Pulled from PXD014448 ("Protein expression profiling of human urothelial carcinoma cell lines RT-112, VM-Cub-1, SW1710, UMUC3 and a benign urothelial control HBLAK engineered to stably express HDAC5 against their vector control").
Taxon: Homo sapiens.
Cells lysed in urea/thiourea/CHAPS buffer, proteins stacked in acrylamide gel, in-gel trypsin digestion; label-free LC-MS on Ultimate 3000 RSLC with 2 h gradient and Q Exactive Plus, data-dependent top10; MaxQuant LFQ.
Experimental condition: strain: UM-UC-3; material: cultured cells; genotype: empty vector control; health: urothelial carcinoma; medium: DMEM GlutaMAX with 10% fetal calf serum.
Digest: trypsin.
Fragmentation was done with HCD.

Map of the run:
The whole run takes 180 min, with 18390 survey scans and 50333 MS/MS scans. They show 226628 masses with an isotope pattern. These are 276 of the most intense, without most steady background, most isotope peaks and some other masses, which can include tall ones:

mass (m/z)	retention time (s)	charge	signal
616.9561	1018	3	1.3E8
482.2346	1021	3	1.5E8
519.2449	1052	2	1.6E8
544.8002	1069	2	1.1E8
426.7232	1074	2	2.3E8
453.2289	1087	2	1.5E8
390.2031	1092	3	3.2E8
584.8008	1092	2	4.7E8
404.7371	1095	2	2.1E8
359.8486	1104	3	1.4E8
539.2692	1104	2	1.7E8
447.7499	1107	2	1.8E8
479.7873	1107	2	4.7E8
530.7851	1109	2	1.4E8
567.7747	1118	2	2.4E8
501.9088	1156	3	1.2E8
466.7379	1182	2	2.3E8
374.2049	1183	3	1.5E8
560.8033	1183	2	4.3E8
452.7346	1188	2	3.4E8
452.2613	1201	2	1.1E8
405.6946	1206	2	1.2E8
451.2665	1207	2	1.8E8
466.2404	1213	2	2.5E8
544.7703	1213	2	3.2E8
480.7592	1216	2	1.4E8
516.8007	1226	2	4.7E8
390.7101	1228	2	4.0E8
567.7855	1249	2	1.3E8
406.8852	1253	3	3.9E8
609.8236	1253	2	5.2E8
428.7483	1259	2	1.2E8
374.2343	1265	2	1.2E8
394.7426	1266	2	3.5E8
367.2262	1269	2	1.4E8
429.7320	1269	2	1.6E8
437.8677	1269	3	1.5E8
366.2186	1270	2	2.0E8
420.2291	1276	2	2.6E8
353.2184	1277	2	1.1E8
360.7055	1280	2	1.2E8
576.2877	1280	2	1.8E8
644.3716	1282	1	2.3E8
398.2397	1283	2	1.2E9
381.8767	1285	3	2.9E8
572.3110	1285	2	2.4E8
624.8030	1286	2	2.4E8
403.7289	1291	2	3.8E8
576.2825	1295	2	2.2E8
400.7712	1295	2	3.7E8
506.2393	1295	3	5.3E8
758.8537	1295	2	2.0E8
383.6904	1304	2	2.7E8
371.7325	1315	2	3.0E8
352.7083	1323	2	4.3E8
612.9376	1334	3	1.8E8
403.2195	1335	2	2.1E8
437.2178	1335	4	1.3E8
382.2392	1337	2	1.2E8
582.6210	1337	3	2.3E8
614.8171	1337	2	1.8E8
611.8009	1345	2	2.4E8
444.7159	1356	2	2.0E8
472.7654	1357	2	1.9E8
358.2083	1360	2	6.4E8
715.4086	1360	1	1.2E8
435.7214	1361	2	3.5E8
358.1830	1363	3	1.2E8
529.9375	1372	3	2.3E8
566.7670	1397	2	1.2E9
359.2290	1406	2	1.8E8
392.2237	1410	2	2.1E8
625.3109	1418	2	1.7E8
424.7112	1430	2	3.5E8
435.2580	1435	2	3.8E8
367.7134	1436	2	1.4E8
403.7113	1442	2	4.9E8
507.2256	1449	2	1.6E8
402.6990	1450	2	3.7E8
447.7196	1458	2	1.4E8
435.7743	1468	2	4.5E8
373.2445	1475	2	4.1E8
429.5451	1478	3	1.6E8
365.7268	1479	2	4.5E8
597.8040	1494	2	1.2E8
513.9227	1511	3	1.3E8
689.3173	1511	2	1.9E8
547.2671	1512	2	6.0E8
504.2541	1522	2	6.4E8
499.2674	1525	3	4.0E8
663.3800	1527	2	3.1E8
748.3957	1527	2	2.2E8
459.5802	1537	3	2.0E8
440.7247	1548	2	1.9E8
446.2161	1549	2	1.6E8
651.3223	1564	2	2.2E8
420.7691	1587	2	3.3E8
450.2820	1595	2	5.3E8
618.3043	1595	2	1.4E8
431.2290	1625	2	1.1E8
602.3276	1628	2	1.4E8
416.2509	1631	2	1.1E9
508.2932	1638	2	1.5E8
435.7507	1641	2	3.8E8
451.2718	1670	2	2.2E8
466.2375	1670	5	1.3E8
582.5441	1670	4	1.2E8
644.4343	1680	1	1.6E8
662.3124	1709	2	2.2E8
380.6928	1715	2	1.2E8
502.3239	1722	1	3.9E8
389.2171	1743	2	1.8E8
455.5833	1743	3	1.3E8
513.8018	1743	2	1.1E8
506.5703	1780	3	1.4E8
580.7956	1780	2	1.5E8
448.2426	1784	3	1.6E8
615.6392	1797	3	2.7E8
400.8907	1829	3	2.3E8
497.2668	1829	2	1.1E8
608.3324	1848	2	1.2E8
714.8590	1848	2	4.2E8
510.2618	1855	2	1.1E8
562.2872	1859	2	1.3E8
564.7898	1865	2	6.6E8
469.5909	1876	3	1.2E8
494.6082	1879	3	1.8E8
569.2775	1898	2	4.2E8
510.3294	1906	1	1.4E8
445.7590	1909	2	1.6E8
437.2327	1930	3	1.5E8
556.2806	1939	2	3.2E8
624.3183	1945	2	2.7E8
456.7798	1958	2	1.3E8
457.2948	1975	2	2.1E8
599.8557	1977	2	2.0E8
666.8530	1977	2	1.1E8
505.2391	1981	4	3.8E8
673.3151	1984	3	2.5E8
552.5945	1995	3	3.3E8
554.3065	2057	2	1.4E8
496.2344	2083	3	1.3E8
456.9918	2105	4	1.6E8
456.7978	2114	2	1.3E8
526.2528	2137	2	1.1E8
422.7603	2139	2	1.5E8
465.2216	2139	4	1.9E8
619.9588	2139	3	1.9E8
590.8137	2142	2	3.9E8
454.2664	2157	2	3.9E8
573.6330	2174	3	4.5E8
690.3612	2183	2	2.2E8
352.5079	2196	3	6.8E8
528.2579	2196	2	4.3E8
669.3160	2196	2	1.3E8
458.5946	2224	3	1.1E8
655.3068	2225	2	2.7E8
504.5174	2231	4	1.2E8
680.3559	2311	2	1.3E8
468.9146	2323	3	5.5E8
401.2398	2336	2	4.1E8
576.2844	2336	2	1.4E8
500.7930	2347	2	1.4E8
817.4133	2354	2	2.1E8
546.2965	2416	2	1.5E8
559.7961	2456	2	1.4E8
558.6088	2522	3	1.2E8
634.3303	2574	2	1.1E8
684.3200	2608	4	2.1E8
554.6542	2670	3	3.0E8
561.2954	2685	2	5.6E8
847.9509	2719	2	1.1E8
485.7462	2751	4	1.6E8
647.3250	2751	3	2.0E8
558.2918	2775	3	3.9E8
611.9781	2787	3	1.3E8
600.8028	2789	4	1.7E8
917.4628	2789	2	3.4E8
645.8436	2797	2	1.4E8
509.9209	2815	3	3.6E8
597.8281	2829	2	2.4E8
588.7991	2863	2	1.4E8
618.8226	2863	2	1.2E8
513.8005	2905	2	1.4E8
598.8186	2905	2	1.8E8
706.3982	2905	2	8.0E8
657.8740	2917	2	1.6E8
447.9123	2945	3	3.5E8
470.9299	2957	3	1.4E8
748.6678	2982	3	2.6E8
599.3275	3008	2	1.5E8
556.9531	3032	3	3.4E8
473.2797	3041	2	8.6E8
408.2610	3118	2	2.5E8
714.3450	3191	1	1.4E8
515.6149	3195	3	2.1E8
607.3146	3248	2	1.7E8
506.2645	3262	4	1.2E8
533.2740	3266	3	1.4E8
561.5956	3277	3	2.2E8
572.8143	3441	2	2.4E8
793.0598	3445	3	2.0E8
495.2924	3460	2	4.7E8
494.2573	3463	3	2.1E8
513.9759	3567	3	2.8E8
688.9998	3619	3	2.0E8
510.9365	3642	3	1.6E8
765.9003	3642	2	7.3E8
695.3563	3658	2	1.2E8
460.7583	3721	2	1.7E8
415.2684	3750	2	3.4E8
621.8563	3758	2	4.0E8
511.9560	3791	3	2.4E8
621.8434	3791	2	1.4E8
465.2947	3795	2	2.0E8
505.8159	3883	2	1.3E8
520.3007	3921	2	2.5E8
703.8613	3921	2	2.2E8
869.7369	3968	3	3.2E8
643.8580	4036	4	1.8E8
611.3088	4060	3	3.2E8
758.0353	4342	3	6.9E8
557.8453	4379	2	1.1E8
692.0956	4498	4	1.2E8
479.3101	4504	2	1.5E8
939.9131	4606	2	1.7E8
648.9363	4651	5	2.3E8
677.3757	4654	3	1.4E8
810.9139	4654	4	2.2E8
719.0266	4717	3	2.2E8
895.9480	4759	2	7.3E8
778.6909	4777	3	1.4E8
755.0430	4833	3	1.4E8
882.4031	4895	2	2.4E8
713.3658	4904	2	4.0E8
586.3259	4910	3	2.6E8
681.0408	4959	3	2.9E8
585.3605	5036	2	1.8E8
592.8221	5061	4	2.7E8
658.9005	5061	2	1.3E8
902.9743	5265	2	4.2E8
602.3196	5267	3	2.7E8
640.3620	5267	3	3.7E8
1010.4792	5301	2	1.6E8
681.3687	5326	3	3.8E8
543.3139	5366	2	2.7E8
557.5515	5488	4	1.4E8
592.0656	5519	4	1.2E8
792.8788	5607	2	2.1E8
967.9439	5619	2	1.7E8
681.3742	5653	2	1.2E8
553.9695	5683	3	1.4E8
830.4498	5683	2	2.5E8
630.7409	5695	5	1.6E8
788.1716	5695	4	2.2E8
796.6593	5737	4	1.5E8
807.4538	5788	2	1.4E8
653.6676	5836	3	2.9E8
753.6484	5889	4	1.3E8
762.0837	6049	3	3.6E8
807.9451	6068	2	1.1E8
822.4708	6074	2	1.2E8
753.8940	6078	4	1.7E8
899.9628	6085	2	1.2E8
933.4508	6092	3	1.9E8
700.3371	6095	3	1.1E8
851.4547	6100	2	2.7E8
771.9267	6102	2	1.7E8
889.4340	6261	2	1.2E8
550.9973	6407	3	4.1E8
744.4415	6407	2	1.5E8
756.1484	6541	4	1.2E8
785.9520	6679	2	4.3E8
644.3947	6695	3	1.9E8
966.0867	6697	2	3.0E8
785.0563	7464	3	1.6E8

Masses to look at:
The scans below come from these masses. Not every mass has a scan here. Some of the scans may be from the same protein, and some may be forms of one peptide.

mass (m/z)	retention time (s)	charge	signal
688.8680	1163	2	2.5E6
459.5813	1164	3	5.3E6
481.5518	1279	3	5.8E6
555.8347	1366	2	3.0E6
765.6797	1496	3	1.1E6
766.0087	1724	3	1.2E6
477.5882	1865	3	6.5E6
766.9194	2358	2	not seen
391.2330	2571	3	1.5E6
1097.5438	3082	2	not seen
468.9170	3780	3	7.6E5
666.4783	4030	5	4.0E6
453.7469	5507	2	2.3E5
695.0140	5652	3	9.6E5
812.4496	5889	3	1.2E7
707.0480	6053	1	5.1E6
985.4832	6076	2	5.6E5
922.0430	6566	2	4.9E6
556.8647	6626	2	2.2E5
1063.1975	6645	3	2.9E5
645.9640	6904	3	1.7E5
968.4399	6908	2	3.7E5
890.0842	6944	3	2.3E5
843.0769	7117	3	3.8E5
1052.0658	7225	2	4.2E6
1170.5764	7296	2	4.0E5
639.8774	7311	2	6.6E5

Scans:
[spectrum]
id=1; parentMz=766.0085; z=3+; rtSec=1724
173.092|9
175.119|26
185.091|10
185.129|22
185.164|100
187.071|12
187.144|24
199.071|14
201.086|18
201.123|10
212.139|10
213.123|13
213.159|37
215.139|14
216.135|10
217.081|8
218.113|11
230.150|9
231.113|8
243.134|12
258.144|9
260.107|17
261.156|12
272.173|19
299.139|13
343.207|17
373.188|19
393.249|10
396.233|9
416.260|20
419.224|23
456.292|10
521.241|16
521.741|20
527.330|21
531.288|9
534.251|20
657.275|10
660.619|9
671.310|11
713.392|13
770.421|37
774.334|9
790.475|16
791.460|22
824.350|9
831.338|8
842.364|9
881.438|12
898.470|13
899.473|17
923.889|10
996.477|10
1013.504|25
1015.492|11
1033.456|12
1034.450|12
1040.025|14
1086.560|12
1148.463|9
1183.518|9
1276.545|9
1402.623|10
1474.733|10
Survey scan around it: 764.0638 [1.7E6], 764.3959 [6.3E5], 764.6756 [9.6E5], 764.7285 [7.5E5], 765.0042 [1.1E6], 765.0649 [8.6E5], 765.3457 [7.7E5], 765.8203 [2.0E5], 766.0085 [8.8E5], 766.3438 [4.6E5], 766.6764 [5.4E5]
Peaks accounted for: y3 at 261.156; y5 at 419.224; y6 at 534.251; y7 at 671.310; y4-NH3 2+ at 173.092
Match: IIPQFM[Oxidation]C[Carbamidomethyl]QGGDFTNHN[Deamidated]GTGGK (very likely, 85%)

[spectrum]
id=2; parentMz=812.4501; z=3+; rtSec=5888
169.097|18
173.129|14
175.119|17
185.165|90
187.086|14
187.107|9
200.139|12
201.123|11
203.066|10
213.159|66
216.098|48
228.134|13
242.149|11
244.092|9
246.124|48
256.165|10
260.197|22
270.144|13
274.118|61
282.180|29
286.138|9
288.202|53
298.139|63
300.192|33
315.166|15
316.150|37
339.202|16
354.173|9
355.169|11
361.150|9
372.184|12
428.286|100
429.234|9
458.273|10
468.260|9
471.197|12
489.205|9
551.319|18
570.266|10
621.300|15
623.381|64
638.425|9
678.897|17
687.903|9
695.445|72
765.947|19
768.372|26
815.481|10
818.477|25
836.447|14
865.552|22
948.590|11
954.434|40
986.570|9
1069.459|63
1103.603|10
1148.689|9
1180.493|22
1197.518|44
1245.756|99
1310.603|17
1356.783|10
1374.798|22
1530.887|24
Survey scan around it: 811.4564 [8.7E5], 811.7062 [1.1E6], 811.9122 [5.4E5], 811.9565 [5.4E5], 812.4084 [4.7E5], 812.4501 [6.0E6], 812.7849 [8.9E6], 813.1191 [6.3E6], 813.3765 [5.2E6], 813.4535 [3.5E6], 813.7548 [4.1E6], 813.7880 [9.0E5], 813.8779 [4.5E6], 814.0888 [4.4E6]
Peaks accounted for: nothing assigned
Match: no reliable match

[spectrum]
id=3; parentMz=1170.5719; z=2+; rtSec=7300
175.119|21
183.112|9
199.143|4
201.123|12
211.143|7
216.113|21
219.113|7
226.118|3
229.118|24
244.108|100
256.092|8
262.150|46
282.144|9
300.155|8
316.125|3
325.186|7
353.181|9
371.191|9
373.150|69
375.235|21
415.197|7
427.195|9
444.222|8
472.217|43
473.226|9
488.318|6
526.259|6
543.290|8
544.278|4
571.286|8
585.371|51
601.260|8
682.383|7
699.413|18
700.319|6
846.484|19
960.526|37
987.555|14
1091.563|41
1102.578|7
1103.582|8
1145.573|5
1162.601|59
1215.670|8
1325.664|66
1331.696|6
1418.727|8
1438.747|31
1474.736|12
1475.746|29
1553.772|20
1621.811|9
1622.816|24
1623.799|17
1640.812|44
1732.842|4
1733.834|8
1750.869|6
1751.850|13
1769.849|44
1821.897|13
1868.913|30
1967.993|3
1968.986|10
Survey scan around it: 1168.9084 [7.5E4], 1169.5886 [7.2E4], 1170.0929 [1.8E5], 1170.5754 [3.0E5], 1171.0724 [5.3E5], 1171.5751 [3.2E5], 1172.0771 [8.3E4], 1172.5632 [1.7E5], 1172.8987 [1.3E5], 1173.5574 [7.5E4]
Peaks accounted for: y1 at 175.119; y2 at 262.150; y3 at 375.235; y4 at 488.318; y5 at 585.371; y6 at 699.413; y7 at 846.484; y8 at 960.526; y9 at 1091.563; y10 at 1162.601; y11 at 1325.664; y12 at 1438.747; y13 at 1553.772; y14 at 1640.812; y15 at 1769.849; y16 at 1868.913; y17 at 1967.993; b2 at 244.108; b3 at 373.150; b4 at 472.217; b5 at 571.286; y6-NH3 at 682.383; y10-NH3 at 1145.573; y15-H2O at 1751.850; a2 at 216.113; a4 at 444.222; a5 at 543.290; internal IS-H2O at 183.112; internal VV at 199.143; internal IS at 201.123; internal PI at 211.143; internal EV at 229.118; internal NPI at 325.186; internal WEV at 415.197
Match: GWEVVESDLYAMNFNPIISR (near certain, 99%)

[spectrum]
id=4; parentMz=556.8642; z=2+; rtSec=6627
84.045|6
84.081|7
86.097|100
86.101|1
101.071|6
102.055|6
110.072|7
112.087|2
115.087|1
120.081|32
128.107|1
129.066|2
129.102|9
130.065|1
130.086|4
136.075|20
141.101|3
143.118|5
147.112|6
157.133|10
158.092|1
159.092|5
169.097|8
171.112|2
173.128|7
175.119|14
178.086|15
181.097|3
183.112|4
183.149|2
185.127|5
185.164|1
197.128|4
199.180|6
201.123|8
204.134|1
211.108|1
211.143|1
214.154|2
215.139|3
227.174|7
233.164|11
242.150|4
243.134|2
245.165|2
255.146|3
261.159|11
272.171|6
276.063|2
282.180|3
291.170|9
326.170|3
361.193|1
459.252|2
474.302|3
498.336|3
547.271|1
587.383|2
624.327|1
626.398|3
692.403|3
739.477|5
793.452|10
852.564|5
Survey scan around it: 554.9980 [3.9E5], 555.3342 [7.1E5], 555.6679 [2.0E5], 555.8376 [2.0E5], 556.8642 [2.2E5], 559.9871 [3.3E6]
Peaks accounted for: y1 at 175.119; y2 at 272.171; y4 at 498.336; y5 at 626.398; y6 at 739.477; y7 at 852.564; b2 at 261.159; y1-NH3 at 158.092; y2-NH3 at 255.146; a2 at 233.164; internal IP-CO at 183.149; internal LL-CO at 199.180; internal IP at 211.143; internal LQ-CO at 214.154; internal LL at 227.174; internal LQ at 242.150; imm(Q-NH3) at 84.045; imm(L/I) at 86.097; imm(Q) at 101.071; imm(R-NH3) at 112.087; imm(F) at 120.081
Match: LFLLQLIPR (near certain, 99%)

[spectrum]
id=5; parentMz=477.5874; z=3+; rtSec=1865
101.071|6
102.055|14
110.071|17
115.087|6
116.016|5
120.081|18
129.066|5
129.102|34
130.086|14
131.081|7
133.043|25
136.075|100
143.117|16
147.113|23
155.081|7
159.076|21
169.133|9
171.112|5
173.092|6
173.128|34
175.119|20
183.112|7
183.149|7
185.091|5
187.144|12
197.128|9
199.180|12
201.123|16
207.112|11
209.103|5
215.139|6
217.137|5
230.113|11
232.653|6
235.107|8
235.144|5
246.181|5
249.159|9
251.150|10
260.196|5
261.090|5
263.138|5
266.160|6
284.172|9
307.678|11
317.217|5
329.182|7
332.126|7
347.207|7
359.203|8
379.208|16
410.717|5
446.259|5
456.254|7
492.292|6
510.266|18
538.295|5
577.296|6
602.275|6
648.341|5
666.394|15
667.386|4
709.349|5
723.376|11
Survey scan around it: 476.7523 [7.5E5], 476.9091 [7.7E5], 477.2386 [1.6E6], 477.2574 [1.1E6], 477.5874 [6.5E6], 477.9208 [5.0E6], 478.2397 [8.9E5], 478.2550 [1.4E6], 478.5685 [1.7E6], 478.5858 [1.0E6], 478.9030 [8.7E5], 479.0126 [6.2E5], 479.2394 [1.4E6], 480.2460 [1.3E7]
Peaks accounted for: y1 at 147.113; y2 at 284.172; y4 at 456.254; y6 at 666.394; b2 at 159.076; b3 at 230.113; b4 at 329.182; y1-H2O at 129.102; y1-NH3 at 130.086; y2-H2O at 266.160; a2 at 131.081; imm(H) at 110.071; imm(C(cam)) at 133.043; imm(Y) at 136.075
Match: TGAVYLC[Carbamidomethyl]PLTAHK (near certain, 99%)

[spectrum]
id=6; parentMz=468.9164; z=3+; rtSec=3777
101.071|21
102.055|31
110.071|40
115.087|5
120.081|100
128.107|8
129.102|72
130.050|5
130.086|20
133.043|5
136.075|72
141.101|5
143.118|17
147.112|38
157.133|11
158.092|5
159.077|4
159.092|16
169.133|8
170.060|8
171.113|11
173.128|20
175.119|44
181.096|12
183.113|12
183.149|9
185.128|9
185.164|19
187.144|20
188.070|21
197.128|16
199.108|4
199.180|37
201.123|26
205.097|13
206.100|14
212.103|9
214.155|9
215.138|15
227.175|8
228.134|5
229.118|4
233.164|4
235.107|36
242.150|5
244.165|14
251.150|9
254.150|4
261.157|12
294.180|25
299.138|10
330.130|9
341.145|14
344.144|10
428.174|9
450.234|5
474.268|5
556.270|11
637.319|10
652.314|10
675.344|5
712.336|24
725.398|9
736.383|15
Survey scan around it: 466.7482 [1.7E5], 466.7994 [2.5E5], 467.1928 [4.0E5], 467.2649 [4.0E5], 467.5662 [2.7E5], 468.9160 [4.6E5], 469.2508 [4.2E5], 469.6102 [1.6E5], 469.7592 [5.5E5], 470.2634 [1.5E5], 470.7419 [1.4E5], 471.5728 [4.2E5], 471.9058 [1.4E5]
Peaks accounted for: y1 at 147.112; y2 at 294.180; y5 at 637.319; y6 at 736.383; b5 at 556.270; y1-H2O at 129.102; y1-NH3 at 130.086; b2-NH3 at 199.108; internal VDD at 330.130; internal PNE at 341.145; internal DDL at 344.144; internal SPNE at 428.174; imm(E) at 102.055; imm(F) at 120.081
Match: KSPNELVDDLFK (very likely, 90%)

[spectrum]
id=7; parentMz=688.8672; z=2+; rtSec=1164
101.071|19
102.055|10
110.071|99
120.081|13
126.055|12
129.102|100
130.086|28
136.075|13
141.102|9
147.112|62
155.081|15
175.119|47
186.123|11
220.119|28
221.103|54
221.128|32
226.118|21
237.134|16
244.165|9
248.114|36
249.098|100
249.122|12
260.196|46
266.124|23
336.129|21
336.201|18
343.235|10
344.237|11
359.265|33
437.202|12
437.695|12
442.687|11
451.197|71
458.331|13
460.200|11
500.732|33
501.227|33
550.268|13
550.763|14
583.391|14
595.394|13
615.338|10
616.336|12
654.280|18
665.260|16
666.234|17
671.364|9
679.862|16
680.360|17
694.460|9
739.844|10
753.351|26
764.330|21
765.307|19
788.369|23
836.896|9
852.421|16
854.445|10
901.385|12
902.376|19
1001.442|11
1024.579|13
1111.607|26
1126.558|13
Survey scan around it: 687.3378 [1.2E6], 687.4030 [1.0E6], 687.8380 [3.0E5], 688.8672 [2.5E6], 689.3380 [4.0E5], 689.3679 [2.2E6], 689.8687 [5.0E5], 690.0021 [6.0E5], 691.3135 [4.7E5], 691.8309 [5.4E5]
Peaks accounted for: y1 at 147.112; y2 at 260.196; y3 at 359.265; y4 at 458.331; y5 at 595.394; y6 at 694.460; y9 at 1024.579; y10 at 1111.607; b2 at 266.124; b8 2+ at 460.200; y1-H2O at 129.102; y1-NH3 at 130.086; b2-H2O at 248.114; b2-NH3 at 249.098; b3-NH3 at 336.129; b6-H2O at 665.260; b7-H2O at 764.330; b8-H2O at 901.385; b8-NH3 at 902.376; b8-H2O 2+ at 451.197; b9-NH3 at 1001.442; b9-H2O 2+ at 500.732; b9-NH3 2+ at 501.227; b10-H2O 2+ at 550.268; b10-NH3 2+ at 550.763; a1 at 101.071; precursor-H2O 2+ at 679.862; internal VH at 237.134; internal VHV at 336.201; imm(H) at 110.071; precursor-H2O 2+ isotope at 680.360
Match: QHSSQDVHVVLK (near certain, 99%)

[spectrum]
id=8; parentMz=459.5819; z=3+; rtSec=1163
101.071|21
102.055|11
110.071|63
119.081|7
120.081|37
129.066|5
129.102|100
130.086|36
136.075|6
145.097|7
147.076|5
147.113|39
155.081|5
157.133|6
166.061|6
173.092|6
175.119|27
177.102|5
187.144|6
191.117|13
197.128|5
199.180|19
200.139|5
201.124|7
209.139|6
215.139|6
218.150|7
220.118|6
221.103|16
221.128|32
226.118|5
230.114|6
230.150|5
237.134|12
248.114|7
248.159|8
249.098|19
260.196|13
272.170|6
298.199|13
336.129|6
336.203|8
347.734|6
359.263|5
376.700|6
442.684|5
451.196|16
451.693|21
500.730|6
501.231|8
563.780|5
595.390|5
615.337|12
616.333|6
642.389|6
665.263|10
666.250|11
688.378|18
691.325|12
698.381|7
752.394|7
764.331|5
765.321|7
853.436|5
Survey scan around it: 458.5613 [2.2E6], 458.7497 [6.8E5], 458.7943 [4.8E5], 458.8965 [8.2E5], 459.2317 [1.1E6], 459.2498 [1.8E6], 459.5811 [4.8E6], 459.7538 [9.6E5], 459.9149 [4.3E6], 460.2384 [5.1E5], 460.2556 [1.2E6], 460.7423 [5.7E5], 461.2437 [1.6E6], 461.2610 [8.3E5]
The same neutral mass as scan 7, at another charge and at about the same time. Shared peaks include scan 7's y1, y2, y3 and y5.
Peaks accounted for: y1 at 147.113; y2 at 260.196; y3 at 359.263; y5 at 595.390; y5 2+ at 298.199; y6 2+ at 347.734; y1-H2O at 129.102; y1-NH3 at 130.086; b2-H2O at 248.114; b2-NH3 at 249.098; b3-NH3 at 336.129; b6-H2O at 665.263; b6-NH3 at 666.250; b7-H2O at 764.331; b7-NH3 at 765.321; b8-H2O 2+ at 451.196; b8-NH3 2+ at 451.693; b9-H2O 2+ at 500.730; a1 at 101.071; internal VHV at 336.203; imm(H) at 110.071
Match: QHSSQDVHVVLK (very likely, 90%)

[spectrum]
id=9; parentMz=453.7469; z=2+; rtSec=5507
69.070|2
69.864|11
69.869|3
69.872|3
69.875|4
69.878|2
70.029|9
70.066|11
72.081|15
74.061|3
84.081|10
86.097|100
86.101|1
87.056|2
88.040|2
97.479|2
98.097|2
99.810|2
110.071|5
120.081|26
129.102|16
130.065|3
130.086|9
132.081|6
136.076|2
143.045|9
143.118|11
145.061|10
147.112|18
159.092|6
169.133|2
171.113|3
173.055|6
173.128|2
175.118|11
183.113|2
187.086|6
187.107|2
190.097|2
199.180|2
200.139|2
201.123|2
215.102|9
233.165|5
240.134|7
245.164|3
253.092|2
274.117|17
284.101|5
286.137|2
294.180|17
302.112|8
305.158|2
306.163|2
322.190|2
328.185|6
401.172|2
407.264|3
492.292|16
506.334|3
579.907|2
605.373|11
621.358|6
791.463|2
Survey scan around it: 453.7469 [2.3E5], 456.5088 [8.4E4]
Peaks accounted for: y1 at 175.118; y2 at 322.190; y4 at 492.292; y5 at 605.373; y6 at 791.463; b2 at 302.112; y2-NH3 at 305.158; b2-H2O at 284.101; a1 at 88.040; a2 at 274.117; internal IG-CO at 143.118; internal IG at 171.113; imm(L/I) at 86.097; imm(F) at 120.081; imm(W) at 159.092
Match: DWIGIFR (near certain, 99%)

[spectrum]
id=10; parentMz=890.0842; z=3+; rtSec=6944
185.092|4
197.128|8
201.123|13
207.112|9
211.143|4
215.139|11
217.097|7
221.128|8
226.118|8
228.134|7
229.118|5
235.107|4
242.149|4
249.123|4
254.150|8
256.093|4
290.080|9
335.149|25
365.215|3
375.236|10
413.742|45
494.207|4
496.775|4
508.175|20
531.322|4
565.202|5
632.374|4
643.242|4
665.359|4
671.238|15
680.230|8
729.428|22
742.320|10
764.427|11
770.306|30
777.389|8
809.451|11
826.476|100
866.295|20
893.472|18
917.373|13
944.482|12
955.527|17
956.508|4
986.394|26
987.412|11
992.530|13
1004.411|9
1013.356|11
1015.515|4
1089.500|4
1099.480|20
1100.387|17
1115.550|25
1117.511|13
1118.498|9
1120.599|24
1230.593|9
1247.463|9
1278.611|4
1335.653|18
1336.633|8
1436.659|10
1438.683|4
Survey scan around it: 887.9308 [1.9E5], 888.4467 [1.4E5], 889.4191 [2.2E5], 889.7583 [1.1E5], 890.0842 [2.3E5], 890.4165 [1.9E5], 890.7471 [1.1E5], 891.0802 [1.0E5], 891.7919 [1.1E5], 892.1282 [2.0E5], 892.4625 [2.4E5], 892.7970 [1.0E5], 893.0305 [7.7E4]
Peaks accounted for: y2 at 335.149; y4 at 565.202; y5 at 680.230; y7 at 866.295; y8 at 1013.356; y9 at 1100.387; y10 at 1247.463; b2 at 201.123; b6 at 665.359; b7 at 764.427; b8 at 893.472; b9 at 992.530; b9 2+ at 496.775; b11 at 1120.599; internal VAG at 228.134; internal AGL at 242.149
Match: SILHDVVEVAGLTSFSFGEDDDC[Carbamidomethyl]R (very likely, 90%)

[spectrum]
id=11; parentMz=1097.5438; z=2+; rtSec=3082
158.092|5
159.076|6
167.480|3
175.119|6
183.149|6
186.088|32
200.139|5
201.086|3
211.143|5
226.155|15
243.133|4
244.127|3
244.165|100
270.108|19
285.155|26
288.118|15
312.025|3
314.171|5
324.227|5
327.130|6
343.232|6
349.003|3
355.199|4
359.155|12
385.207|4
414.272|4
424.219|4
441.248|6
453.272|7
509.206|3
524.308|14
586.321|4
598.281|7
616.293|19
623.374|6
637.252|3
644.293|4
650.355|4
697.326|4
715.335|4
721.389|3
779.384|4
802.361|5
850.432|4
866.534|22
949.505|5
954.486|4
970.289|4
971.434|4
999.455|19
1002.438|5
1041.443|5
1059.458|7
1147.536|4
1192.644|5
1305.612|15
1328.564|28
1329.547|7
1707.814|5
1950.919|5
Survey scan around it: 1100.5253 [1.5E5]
Peaks accounted for: y2 at 244.165; y3 at 343.232; y4 at 414.272; y8 at 866.534; y12 at 1192.644; b2 at 159.076; b3 at 288.118; b4 at 359.155; b6 at 616.293; b8 at 802.361; b10 at 1002.438; b11 at 1059.458; b14 at 1328.564; b20 at 1950.919; y2-H2O at 226.155; b3-H2O at 270.108; b6-H2O at 598.281; b11-H2O at 1041.443; internal PL-CO at 183.149; internal AK at 200.139; internal EA at 201.086; internal PL at 211.143; internal LE at 243.133; internal LEA at 314.171; internal PLL at 324.227; internal GPGD at 327.130; internal PLLE at 453.272; internal PLLEA at 524.308; internal PLLEAV at 623.374
Match: ASEAKEGEEAGPGDPLLEAVPK (near certain, 99%)

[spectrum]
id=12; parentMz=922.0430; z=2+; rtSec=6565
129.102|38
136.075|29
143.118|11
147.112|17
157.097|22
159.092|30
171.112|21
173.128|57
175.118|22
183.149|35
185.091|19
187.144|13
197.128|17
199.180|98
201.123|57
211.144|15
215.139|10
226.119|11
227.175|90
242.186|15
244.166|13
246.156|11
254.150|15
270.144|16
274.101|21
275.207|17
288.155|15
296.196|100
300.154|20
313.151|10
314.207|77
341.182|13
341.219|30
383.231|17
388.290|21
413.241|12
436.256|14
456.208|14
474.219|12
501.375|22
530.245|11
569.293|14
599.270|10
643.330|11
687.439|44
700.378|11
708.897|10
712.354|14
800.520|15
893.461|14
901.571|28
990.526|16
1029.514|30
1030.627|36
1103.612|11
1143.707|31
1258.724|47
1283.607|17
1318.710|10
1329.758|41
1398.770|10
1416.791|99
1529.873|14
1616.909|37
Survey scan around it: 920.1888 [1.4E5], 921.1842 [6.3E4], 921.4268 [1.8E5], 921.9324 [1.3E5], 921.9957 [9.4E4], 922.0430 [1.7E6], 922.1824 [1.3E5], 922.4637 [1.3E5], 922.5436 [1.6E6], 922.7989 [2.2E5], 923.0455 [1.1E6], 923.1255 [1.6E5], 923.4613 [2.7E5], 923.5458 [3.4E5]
Peaks accounted for: y1 at 147.112; y2 at 275.207; y3 at 388.290; y4 at 501.375; y6 at 687.439; y7 at 800.520; y8 at 901.571; y11 at 1258.724; y12 at 1329.758; y13 at 1416.791; y13 2+ at 708.897; y14 at 1529.873; y15 at 1616.909; b2 at 227.175; b3 at 314.207; b7 at 700.378; y1-H2O at 129.102; y13-H2O at 1398.770; b3-H2O at 296.196; a2 at 199.180; internal IG-CO at 143.118; internal IG at 171.112; internal LS-CO at 173.128; internal TI-CO at 187.144; internal TI-H2O at 197.128; internal LS at 201.123; internal TI at 215.139; internal LK at 242.186; internal SIS-H2O at 270.144; internal SAD at 274.101; internal SIS at 288.155; internal ADI at 300.154; internal IGEI at 413.241
Match: ILSISADIETIGEILKK (near certain, 99%)

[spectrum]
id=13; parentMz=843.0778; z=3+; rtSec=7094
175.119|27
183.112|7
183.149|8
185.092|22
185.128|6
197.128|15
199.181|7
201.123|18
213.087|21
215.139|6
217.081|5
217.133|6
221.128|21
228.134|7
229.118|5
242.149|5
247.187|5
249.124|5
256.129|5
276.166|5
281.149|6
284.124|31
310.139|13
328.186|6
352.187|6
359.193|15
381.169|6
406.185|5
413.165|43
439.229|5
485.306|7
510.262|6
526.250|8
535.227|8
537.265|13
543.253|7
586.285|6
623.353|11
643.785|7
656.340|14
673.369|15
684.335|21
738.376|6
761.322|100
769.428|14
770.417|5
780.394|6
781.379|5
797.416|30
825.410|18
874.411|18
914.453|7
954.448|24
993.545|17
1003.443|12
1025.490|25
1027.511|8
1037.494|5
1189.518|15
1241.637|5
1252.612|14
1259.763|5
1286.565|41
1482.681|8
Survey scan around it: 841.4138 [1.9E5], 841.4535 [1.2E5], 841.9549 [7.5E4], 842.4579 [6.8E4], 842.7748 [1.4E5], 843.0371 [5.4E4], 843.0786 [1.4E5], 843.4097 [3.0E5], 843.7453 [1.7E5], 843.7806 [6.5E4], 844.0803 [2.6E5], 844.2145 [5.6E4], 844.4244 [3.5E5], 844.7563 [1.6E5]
Peaks accounted for: y1 at 175.119; y3 at 406.185; y4 at 535.227; y6 at 761.322; y6 2+ at 381.169; y7 at 874.411; y8 at 1003.443; y10 at 1189.518; y11 at 1286.565; y11 2+ at 643.785; y13 at 1482.681; b2 at 249.124; b11 at 1241.637; b9-H2O at 1027.511; a2 at 221.128; internal PGE at 284.124; internal PPD at 310.139; internal PGEE at 413.165; internal PGEEL at 526.250; internal PPDLN at 537.265; internal PPDLNF at 684.335
Match: TFPPDLNFLPVPGEELPEEC[Carbamidomethyl]AR (very likely, 90%)

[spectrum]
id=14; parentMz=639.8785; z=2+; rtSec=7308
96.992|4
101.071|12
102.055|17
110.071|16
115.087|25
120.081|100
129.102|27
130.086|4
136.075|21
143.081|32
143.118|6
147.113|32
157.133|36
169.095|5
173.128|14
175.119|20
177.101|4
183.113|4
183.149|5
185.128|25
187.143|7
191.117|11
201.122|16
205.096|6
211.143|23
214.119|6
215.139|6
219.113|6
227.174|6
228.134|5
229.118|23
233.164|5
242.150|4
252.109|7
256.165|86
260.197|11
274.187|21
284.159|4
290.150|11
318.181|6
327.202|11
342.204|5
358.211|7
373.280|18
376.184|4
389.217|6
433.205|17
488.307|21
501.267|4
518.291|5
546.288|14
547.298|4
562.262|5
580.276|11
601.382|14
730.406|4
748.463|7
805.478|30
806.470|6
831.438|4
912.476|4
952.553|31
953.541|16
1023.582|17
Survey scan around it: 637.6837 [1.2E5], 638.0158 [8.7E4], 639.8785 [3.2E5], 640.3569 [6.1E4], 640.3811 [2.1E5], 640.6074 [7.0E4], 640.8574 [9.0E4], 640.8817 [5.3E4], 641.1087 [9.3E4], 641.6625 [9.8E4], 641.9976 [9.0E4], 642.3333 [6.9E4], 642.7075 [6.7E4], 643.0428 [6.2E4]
Peaks accounted for: y1 at 147.113; y2 at 260.197; y3 at 373.280; y4 at 488.307; y5 at 601.382; y6 at 748.463; y7 at 805.478; y8 at 952.553; y9 at 1023.582; b2 at 143.081; b3 at 256.165; b4 at 327.202; y1-H2O at 129.102; y1-NH3 at 130.086; a2 at 115.087; internal AL-CO at 157.133; internal FG-CO at 177.101; internal AL at 185.128; internal AF-CO at 191.117; internal LD-CO at 201.122; internal FG at 205.096; internal AF at 219.113; internal LL at 227.174; internal LD at 229.118; internal GFL at 318.181; internal LDL at 342.204; internal FLD at 376.184; internal LAFG at 389.217; internal GFLD at 433.205; imm(F) at 120.081
Match: AALAFGFLDLLK (near certain, 99%)

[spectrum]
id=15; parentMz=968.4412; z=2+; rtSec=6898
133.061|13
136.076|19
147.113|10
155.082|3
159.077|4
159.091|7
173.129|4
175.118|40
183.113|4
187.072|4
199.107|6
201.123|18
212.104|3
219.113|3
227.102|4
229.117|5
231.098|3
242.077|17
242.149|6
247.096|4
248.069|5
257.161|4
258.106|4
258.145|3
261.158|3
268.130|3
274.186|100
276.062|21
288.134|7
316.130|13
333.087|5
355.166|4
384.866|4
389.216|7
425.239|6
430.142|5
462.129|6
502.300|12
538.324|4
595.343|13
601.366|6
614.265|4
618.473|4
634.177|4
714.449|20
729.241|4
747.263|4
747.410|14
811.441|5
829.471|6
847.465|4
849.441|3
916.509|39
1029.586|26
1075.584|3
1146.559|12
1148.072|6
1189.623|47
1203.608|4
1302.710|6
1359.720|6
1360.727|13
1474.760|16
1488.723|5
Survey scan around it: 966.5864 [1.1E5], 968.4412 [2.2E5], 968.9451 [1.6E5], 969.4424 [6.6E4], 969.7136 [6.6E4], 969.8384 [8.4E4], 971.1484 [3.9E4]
Peaks accounted for: y1 at 175.118; y2 at 274.186; y3 at 389.216; y4 at 502.300; y5 at 601.366; y6 at 714.449; y7 at 829.471; y8 at 916.509; y9 at 1029.586; y10 at 1189.623; y11 at 1302.710; y12 at 1359.720; y13 at 1474.760; b2 at 276.062; b3 at 333.087; b4 at 462.129; b6 at 634.177; b7 at 747.263; y2-NH3 at 257.161; b7-H2O at 729.241; a2 at 248.069; internal GE-CO at 159.077; internal IS-CO at 173.129; internal IS-H2O at 183.113; internal GE at 187.072; internal IS at 201.123; internal DL at 229.117
Match: DC[Carbamidomethyl]GEDGLC[Carbamidomethyl]ISDLVLDVR (near certain, 99%)

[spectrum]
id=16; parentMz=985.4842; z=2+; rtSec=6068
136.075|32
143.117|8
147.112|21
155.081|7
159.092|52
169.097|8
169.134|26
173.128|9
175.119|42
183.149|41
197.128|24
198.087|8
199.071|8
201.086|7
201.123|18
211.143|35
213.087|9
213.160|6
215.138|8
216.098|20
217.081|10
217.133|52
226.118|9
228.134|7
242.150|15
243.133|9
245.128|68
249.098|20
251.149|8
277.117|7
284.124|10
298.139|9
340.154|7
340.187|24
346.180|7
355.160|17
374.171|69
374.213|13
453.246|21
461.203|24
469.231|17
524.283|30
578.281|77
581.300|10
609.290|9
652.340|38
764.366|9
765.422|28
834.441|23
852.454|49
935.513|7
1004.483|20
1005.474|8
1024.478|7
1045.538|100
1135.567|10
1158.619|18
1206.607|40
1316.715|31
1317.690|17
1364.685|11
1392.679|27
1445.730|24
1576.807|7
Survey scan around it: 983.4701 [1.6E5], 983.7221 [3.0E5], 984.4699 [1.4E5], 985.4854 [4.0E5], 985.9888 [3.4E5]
Peaks accounted for: y5 at 578.281; y6 at 764.366; b4 at 453.246; b5 at 524.283; b6 at 581.300; b7 at 652.340; b8 at 765.422; b9 at 852.454; b12 at 1135.567; b13 at 1206.607; b14 at 1392.679; b9-H2O at 834.441; a14 at 1364.685; internal LAG at 242.150; internal PGE at 284.124; internal PGEA at 355.160; internal PFE at 374.171; internal PFES at 461.203; imm(W) at 159.092
Match: TTHLAGALSPGEAWPFESV (near certain, 99%)

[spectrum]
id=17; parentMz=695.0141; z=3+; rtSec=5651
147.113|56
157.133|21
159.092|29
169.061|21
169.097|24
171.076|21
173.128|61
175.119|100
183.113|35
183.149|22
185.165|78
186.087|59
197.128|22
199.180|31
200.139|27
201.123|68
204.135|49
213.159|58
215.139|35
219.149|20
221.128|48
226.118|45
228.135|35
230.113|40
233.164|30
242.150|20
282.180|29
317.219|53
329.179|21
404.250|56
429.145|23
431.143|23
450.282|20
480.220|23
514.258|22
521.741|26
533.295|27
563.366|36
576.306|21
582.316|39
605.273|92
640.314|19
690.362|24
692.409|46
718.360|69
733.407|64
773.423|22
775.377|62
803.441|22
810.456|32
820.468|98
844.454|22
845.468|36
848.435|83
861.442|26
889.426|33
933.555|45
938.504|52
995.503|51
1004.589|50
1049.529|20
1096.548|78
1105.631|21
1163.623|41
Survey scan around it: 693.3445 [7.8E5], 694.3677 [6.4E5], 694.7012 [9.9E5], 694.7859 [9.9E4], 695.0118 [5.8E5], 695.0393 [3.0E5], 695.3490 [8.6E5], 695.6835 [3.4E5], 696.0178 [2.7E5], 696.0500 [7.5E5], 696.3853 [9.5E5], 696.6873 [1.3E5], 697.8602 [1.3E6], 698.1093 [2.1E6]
Peaks accounted for: y1 at 147.113; y3 at 317.219; y4 at 404.250; y5 at 533.295; y7 at 733.407; y8 at 848.435; y9 at 995.503; y10 at 1096.548; b2 at 186.087; b5 at 514.258; b2-NH3 at 169.061; internal TQV at 329.179
Match: GQTQVLC[Carbamidomethyl]TVTFDSLESGIK (near certain, 99%)

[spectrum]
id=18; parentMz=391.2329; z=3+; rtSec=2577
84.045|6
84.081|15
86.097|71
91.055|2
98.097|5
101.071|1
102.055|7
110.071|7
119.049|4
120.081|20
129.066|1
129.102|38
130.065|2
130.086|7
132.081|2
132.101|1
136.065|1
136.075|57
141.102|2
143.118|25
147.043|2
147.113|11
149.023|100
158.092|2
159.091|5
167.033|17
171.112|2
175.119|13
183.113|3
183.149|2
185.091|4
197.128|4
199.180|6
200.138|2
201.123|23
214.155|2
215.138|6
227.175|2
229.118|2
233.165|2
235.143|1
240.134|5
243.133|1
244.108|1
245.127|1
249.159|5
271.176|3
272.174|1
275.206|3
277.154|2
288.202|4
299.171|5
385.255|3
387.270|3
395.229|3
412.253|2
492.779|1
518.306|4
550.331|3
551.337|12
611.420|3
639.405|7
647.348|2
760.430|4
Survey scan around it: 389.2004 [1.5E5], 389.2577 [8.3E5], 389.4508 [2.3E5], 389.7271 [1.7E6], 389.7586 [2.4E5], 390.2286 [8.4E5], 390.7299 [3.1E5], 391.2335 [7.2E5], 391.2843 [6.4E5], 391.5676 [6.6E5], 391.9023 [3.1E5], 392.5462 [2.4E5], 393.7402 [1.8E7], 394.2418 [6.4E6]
Peaks accounted for: y1 at 147.113; y2 at 275.206; y4 at 518.306; y5 at 647.348; y6 at 760.430; b1 at 171.112; b2 at 299.171; b3 at 412.253; y1-H2O at 129.102; y1-NH3 at 130.086; y8-NH3 2+ at 492.779; b3-NH3 at 395.229; a1 at 143.118; a2 at 271.176; imm(E-H2O) at 84.045; imm(K-NH3) at 84.081; imm(L/I) at 86.097; imm(Q) at 101.071; imm(E) at 102.055; imm(W) at 159.091
Match: [Carbamidomethyl]-IQILEGWKK (likely, 75%)

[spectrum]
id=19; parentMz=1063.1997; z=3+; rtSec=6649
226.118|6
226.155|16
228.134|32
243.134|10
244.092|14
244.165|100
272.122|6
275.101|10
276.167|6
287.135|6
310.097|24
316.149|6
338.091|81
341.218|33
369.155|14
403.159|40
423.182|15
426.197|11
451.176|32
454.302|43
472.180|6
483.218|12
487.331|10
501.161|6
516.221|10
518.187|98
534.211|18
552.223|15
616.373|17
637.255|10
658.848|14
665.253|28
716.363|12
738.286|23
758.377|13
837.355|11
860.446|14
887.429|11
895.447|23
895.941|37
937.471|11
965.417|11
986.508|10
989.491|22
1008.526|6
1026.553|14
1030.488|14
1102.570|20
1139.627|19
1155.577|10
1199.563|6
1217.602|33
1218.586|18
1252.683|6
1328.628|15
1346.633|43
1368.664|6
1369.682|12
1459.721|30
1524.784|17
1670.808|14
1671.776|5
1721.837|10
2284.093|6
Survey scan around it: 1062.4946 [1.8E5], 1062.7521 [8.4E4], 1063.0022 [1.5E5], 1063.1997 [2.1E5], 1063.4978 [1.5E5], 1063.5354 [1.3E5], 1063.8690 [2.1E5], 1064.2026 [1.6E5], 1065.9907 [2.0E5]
Peaks accounted for: y2 at 244.165; y4 at 454.302; b3 at 338.091; b4 at 451.176; b5 at 552.223; b7 at 738.286; b8 at 837.355; b9 at 965.417; y2-H2O at 226.155; b5-H2O at 534.211; a3 at 310.097; a4 at 423.182
Match: C[Pyro-carbamidomethyl]GHLTADVQVFPRPEPFVVDEEIDPIPK (toss-up, 40%)

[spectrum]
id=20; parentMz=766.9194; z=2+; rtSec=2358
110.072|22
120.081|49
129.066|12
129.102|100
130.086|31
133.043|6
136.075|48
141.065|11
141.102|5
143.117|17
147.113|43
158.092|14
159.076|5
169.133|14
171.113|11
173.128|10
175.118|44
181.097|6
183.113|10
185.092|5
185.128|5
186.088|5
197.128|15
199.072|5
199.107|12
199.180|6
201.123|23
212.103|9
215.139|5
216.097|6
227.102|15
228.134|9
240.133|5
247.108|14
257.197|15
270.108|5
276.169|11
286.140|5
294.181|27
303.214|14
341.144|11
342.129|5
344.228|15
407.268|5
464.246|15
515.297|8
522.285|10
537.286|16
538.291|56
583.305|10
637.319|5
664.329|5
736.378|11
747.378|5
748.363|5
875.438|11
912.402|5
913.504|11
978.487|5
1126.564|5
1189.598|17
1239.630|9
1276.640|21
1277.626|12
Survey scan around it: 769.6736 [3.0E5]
Against scan 6, this peptide measures about 128.10 Da heavier. Shared peaks include scan 6's y1, y2, y5 and y6.
Peaks accounted for: y1 at 147.113; y2 at 294.181; y3 at 407.268; y4 at 522.285; y5 at 637.319; y6 at 736.378; y10 at 1189.598; y11 at 1276.640; b2 at 257.197; b3 at 344.228; b10 at 1126.564; y1-H2O at 129.102; y1-NH3 at 130.086; y2-H2O at 276.169; b5-NH3 at 538.291; internal PNE at 341.144; imm(F) at 120.081
Match: KKSPNELVDDLFK (near certain, 99%)

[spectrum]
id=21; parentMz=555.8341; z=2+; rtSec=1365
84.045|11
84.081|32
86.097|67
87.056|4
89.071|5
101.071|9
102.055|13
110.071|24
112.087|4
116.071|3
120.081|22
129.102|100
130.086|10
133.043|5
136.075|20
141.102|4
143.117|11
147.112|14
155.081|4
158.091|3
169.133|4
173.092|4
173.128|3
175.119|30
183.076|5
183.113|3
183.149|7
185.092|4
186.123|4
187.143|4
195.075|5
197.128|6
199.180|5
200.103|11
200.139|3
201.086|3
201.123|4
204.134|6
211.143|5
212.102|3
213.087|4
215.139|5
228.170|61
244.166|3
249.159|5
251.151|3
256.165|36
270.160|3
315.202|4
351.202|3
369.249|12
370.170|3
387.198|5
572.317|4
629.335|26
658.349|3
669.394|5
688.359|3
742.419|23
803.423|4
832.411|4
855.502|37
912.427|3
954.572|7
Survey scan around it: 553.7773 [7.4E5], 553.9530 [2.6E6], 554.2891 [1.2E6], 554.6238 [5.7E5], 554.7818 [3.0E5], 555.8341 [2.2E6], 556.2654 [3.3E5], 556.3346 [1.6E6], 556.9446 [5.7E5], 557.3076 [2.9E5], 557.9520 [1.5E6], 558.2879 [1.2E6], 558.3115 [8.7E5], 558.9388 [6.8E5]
Peaks accounted for: y1 at 175.119; y3 at 387.198; y5 at 572.317; y6 at 629.335; y7 at 742.419; y8 at 855.502; y9 at 954.572; b2 at 256.165; b3 at 369.249; y1-NH3 at 158.091; y3-NH3 at 370.170; a1 at 129.102; a2 at 228.170; internal PD-CO at 185.092; internal GK at 186.123; internal PD at 213.087; imm(K-NH3) at 84.081; imm(L/I) at 86.097; imm(R-NH3) at 112.087
Match: [Carbamidomethyl]-VVLIGGKPDR (likely, 80%)

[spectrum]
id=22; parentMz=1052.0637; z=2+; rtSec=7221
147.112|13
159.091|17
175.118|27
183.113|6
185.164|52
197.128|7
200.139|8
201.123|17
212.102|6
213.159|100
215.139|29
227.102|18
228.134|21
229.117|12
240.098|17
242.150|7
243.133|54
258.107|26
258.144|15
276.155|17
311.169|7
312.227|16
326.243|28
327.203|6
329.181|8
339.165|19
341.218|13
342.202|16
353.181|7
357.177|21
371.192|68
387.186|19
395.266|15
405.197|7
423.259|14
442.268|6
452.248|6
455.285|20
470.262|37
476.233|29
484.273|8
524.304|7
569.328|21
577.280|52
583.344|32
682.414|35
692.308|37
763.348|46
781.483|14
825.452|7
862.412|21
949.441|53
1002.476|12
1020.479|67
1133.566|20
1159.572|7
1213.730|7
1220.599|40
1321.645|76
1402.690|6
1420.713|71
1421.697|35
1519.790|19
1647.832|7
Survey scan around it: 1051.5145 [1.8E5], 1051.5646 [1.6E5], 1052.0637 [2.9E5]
Peaks accounted for: nothing assigned
Match: no peptide assigned

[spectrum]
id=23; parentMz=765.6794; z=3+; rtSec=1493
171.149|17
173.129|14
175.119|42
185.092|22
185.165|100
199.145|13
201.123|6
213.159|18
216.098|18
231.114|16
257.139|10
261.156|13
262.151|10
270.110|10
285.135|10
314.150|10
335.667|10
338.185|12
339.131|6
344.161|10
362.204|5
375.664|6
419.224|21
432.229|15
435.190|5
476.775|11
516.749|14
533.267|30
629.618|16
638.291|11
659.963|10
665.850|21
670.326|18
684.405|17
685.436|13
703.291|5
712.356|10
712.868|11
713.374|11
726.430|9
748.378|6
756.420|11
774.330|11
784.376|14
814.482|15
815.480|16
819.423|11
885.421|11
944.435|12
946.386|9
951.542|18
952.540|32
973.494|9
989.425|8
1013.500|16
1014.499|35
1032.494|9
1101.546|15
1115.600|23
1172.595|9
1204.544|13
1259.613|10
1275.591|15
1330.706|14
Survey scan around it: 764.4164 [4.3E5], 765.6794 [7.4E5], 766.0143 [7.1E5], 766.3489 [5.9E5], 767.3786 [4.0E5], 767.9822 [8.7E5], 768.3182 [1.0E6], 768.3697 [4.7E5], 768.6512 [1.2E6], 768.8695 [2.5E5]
Relative to scan 1, this peptide measures about 0.99 Da lighter. Recurring here: that scan's y3 and y5. Moved by the same mass: that scan's y6 to 533.267, y7 to 670.326.
Peaks accounted for: y3 at 261.156; y4 at 362.204; y5 at 419.224; y6 at 533.267; y7 at 670.326; y7 2+ at 335.667; y8 at 784.376; y9 at 885.421; y10 at 1032.494; y10 2+ at 516.749; y12 at 1204.544
Match: IIPQFM[Oxidation]C[Carbamidomethyl]QGGDFTNHNGTGGK (very likely, 90%)

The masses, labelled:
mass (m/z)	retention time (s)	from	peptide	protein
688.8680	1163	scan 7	QHSSQDVHVVLK	NSFL1C
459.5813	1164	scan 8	QHSSQDVHVVLK	NSFL1C
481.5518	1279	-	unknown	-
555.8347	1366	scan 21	[Carbamidomethyl]-VVLIGGKPDR (uncertain)	HNRNPK, if the peptide is right
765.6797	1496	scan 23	IIPQFM[Oxidation]C[Carbamidomethyl]QGGDFTNHNGTGGK	PPIE
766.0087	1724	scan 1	IIPQFM[Oxidation]C[Carbamidomethyl]QGGDFTNHN[Deamidated]GTGGK	PPIE
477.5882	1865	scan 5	TGAVYLC[Carbamidomethyl]PLTAHK	ITGA3
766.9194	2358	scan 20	KKSPNELVDDLFK	NSFL1C
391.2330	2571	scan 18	[Carbamidomethyl]-IQILEGWKK (uncertain)	NQO1, if the peptide is right
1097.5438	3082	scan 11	ASEAKEGEEAGPGDPLLEAVPK	CDC37
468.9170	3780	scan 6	KSPNELVDDLFK	NSFL1C
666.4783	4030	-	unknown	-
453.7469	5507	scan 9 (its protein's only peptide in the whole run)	DWIGIFR	CALCOCO2 (rests on one peptide)
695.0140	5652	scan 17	GQTQVLC[Carbamidomethyl]TVTFDSLESGIK	PNPT1
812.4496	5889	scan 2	unknown	-
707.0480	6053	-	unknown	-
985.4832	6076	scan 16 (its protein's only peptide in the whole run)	TTHLAGALSPGEAWPFESV	CCDC9 (rests on one peptide)
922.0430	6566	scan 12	ILSISADIETIGEILKK	HNRNPK
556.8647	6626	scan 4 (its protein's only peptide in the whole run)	LFLLQLIPR	FANCA (rests on one peptide)
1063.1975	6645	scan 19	C[Pyro-carbamidomethyl]GHLTADVQVFPRPEPFVVDEEIDPIPK (only a guess)	INTS14, if the peptide is right
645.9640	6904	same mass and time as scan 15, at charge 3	DC[Carbamidomethyl]GEDGLC[Carbamidomethyl]ISDLVLDVR	ITGA2
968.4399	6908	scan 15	DC[Carbamidomethyl]GEDGLC[Carbamidomethyl]ISDLVLDVR	ITGA2
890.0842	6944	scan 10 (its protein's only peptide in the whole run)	SILHDVVEVAGLTSFSFGEDDDC[Carbamidomethyl]R	SPAG7 (rests on one peptide)
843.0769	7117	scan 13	TFPPDLNFLPVPGEELPEEC[Carbamidomethyl]AR	CLUH
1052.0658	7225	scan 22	unknown	-
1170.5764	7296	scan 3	GWEVVESDLYAMNFNPIISR	NQO1
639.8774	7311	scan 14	AALAFGFLDLLK	INTS14

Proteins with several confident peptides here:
- Scans 6, 7, 8 and 20: 3 peptides of NSFL1 cofactor p47 (NSFL1C, Q9UNZ2). These scans cover residues 112-124 and 174-185 of its 370 residues.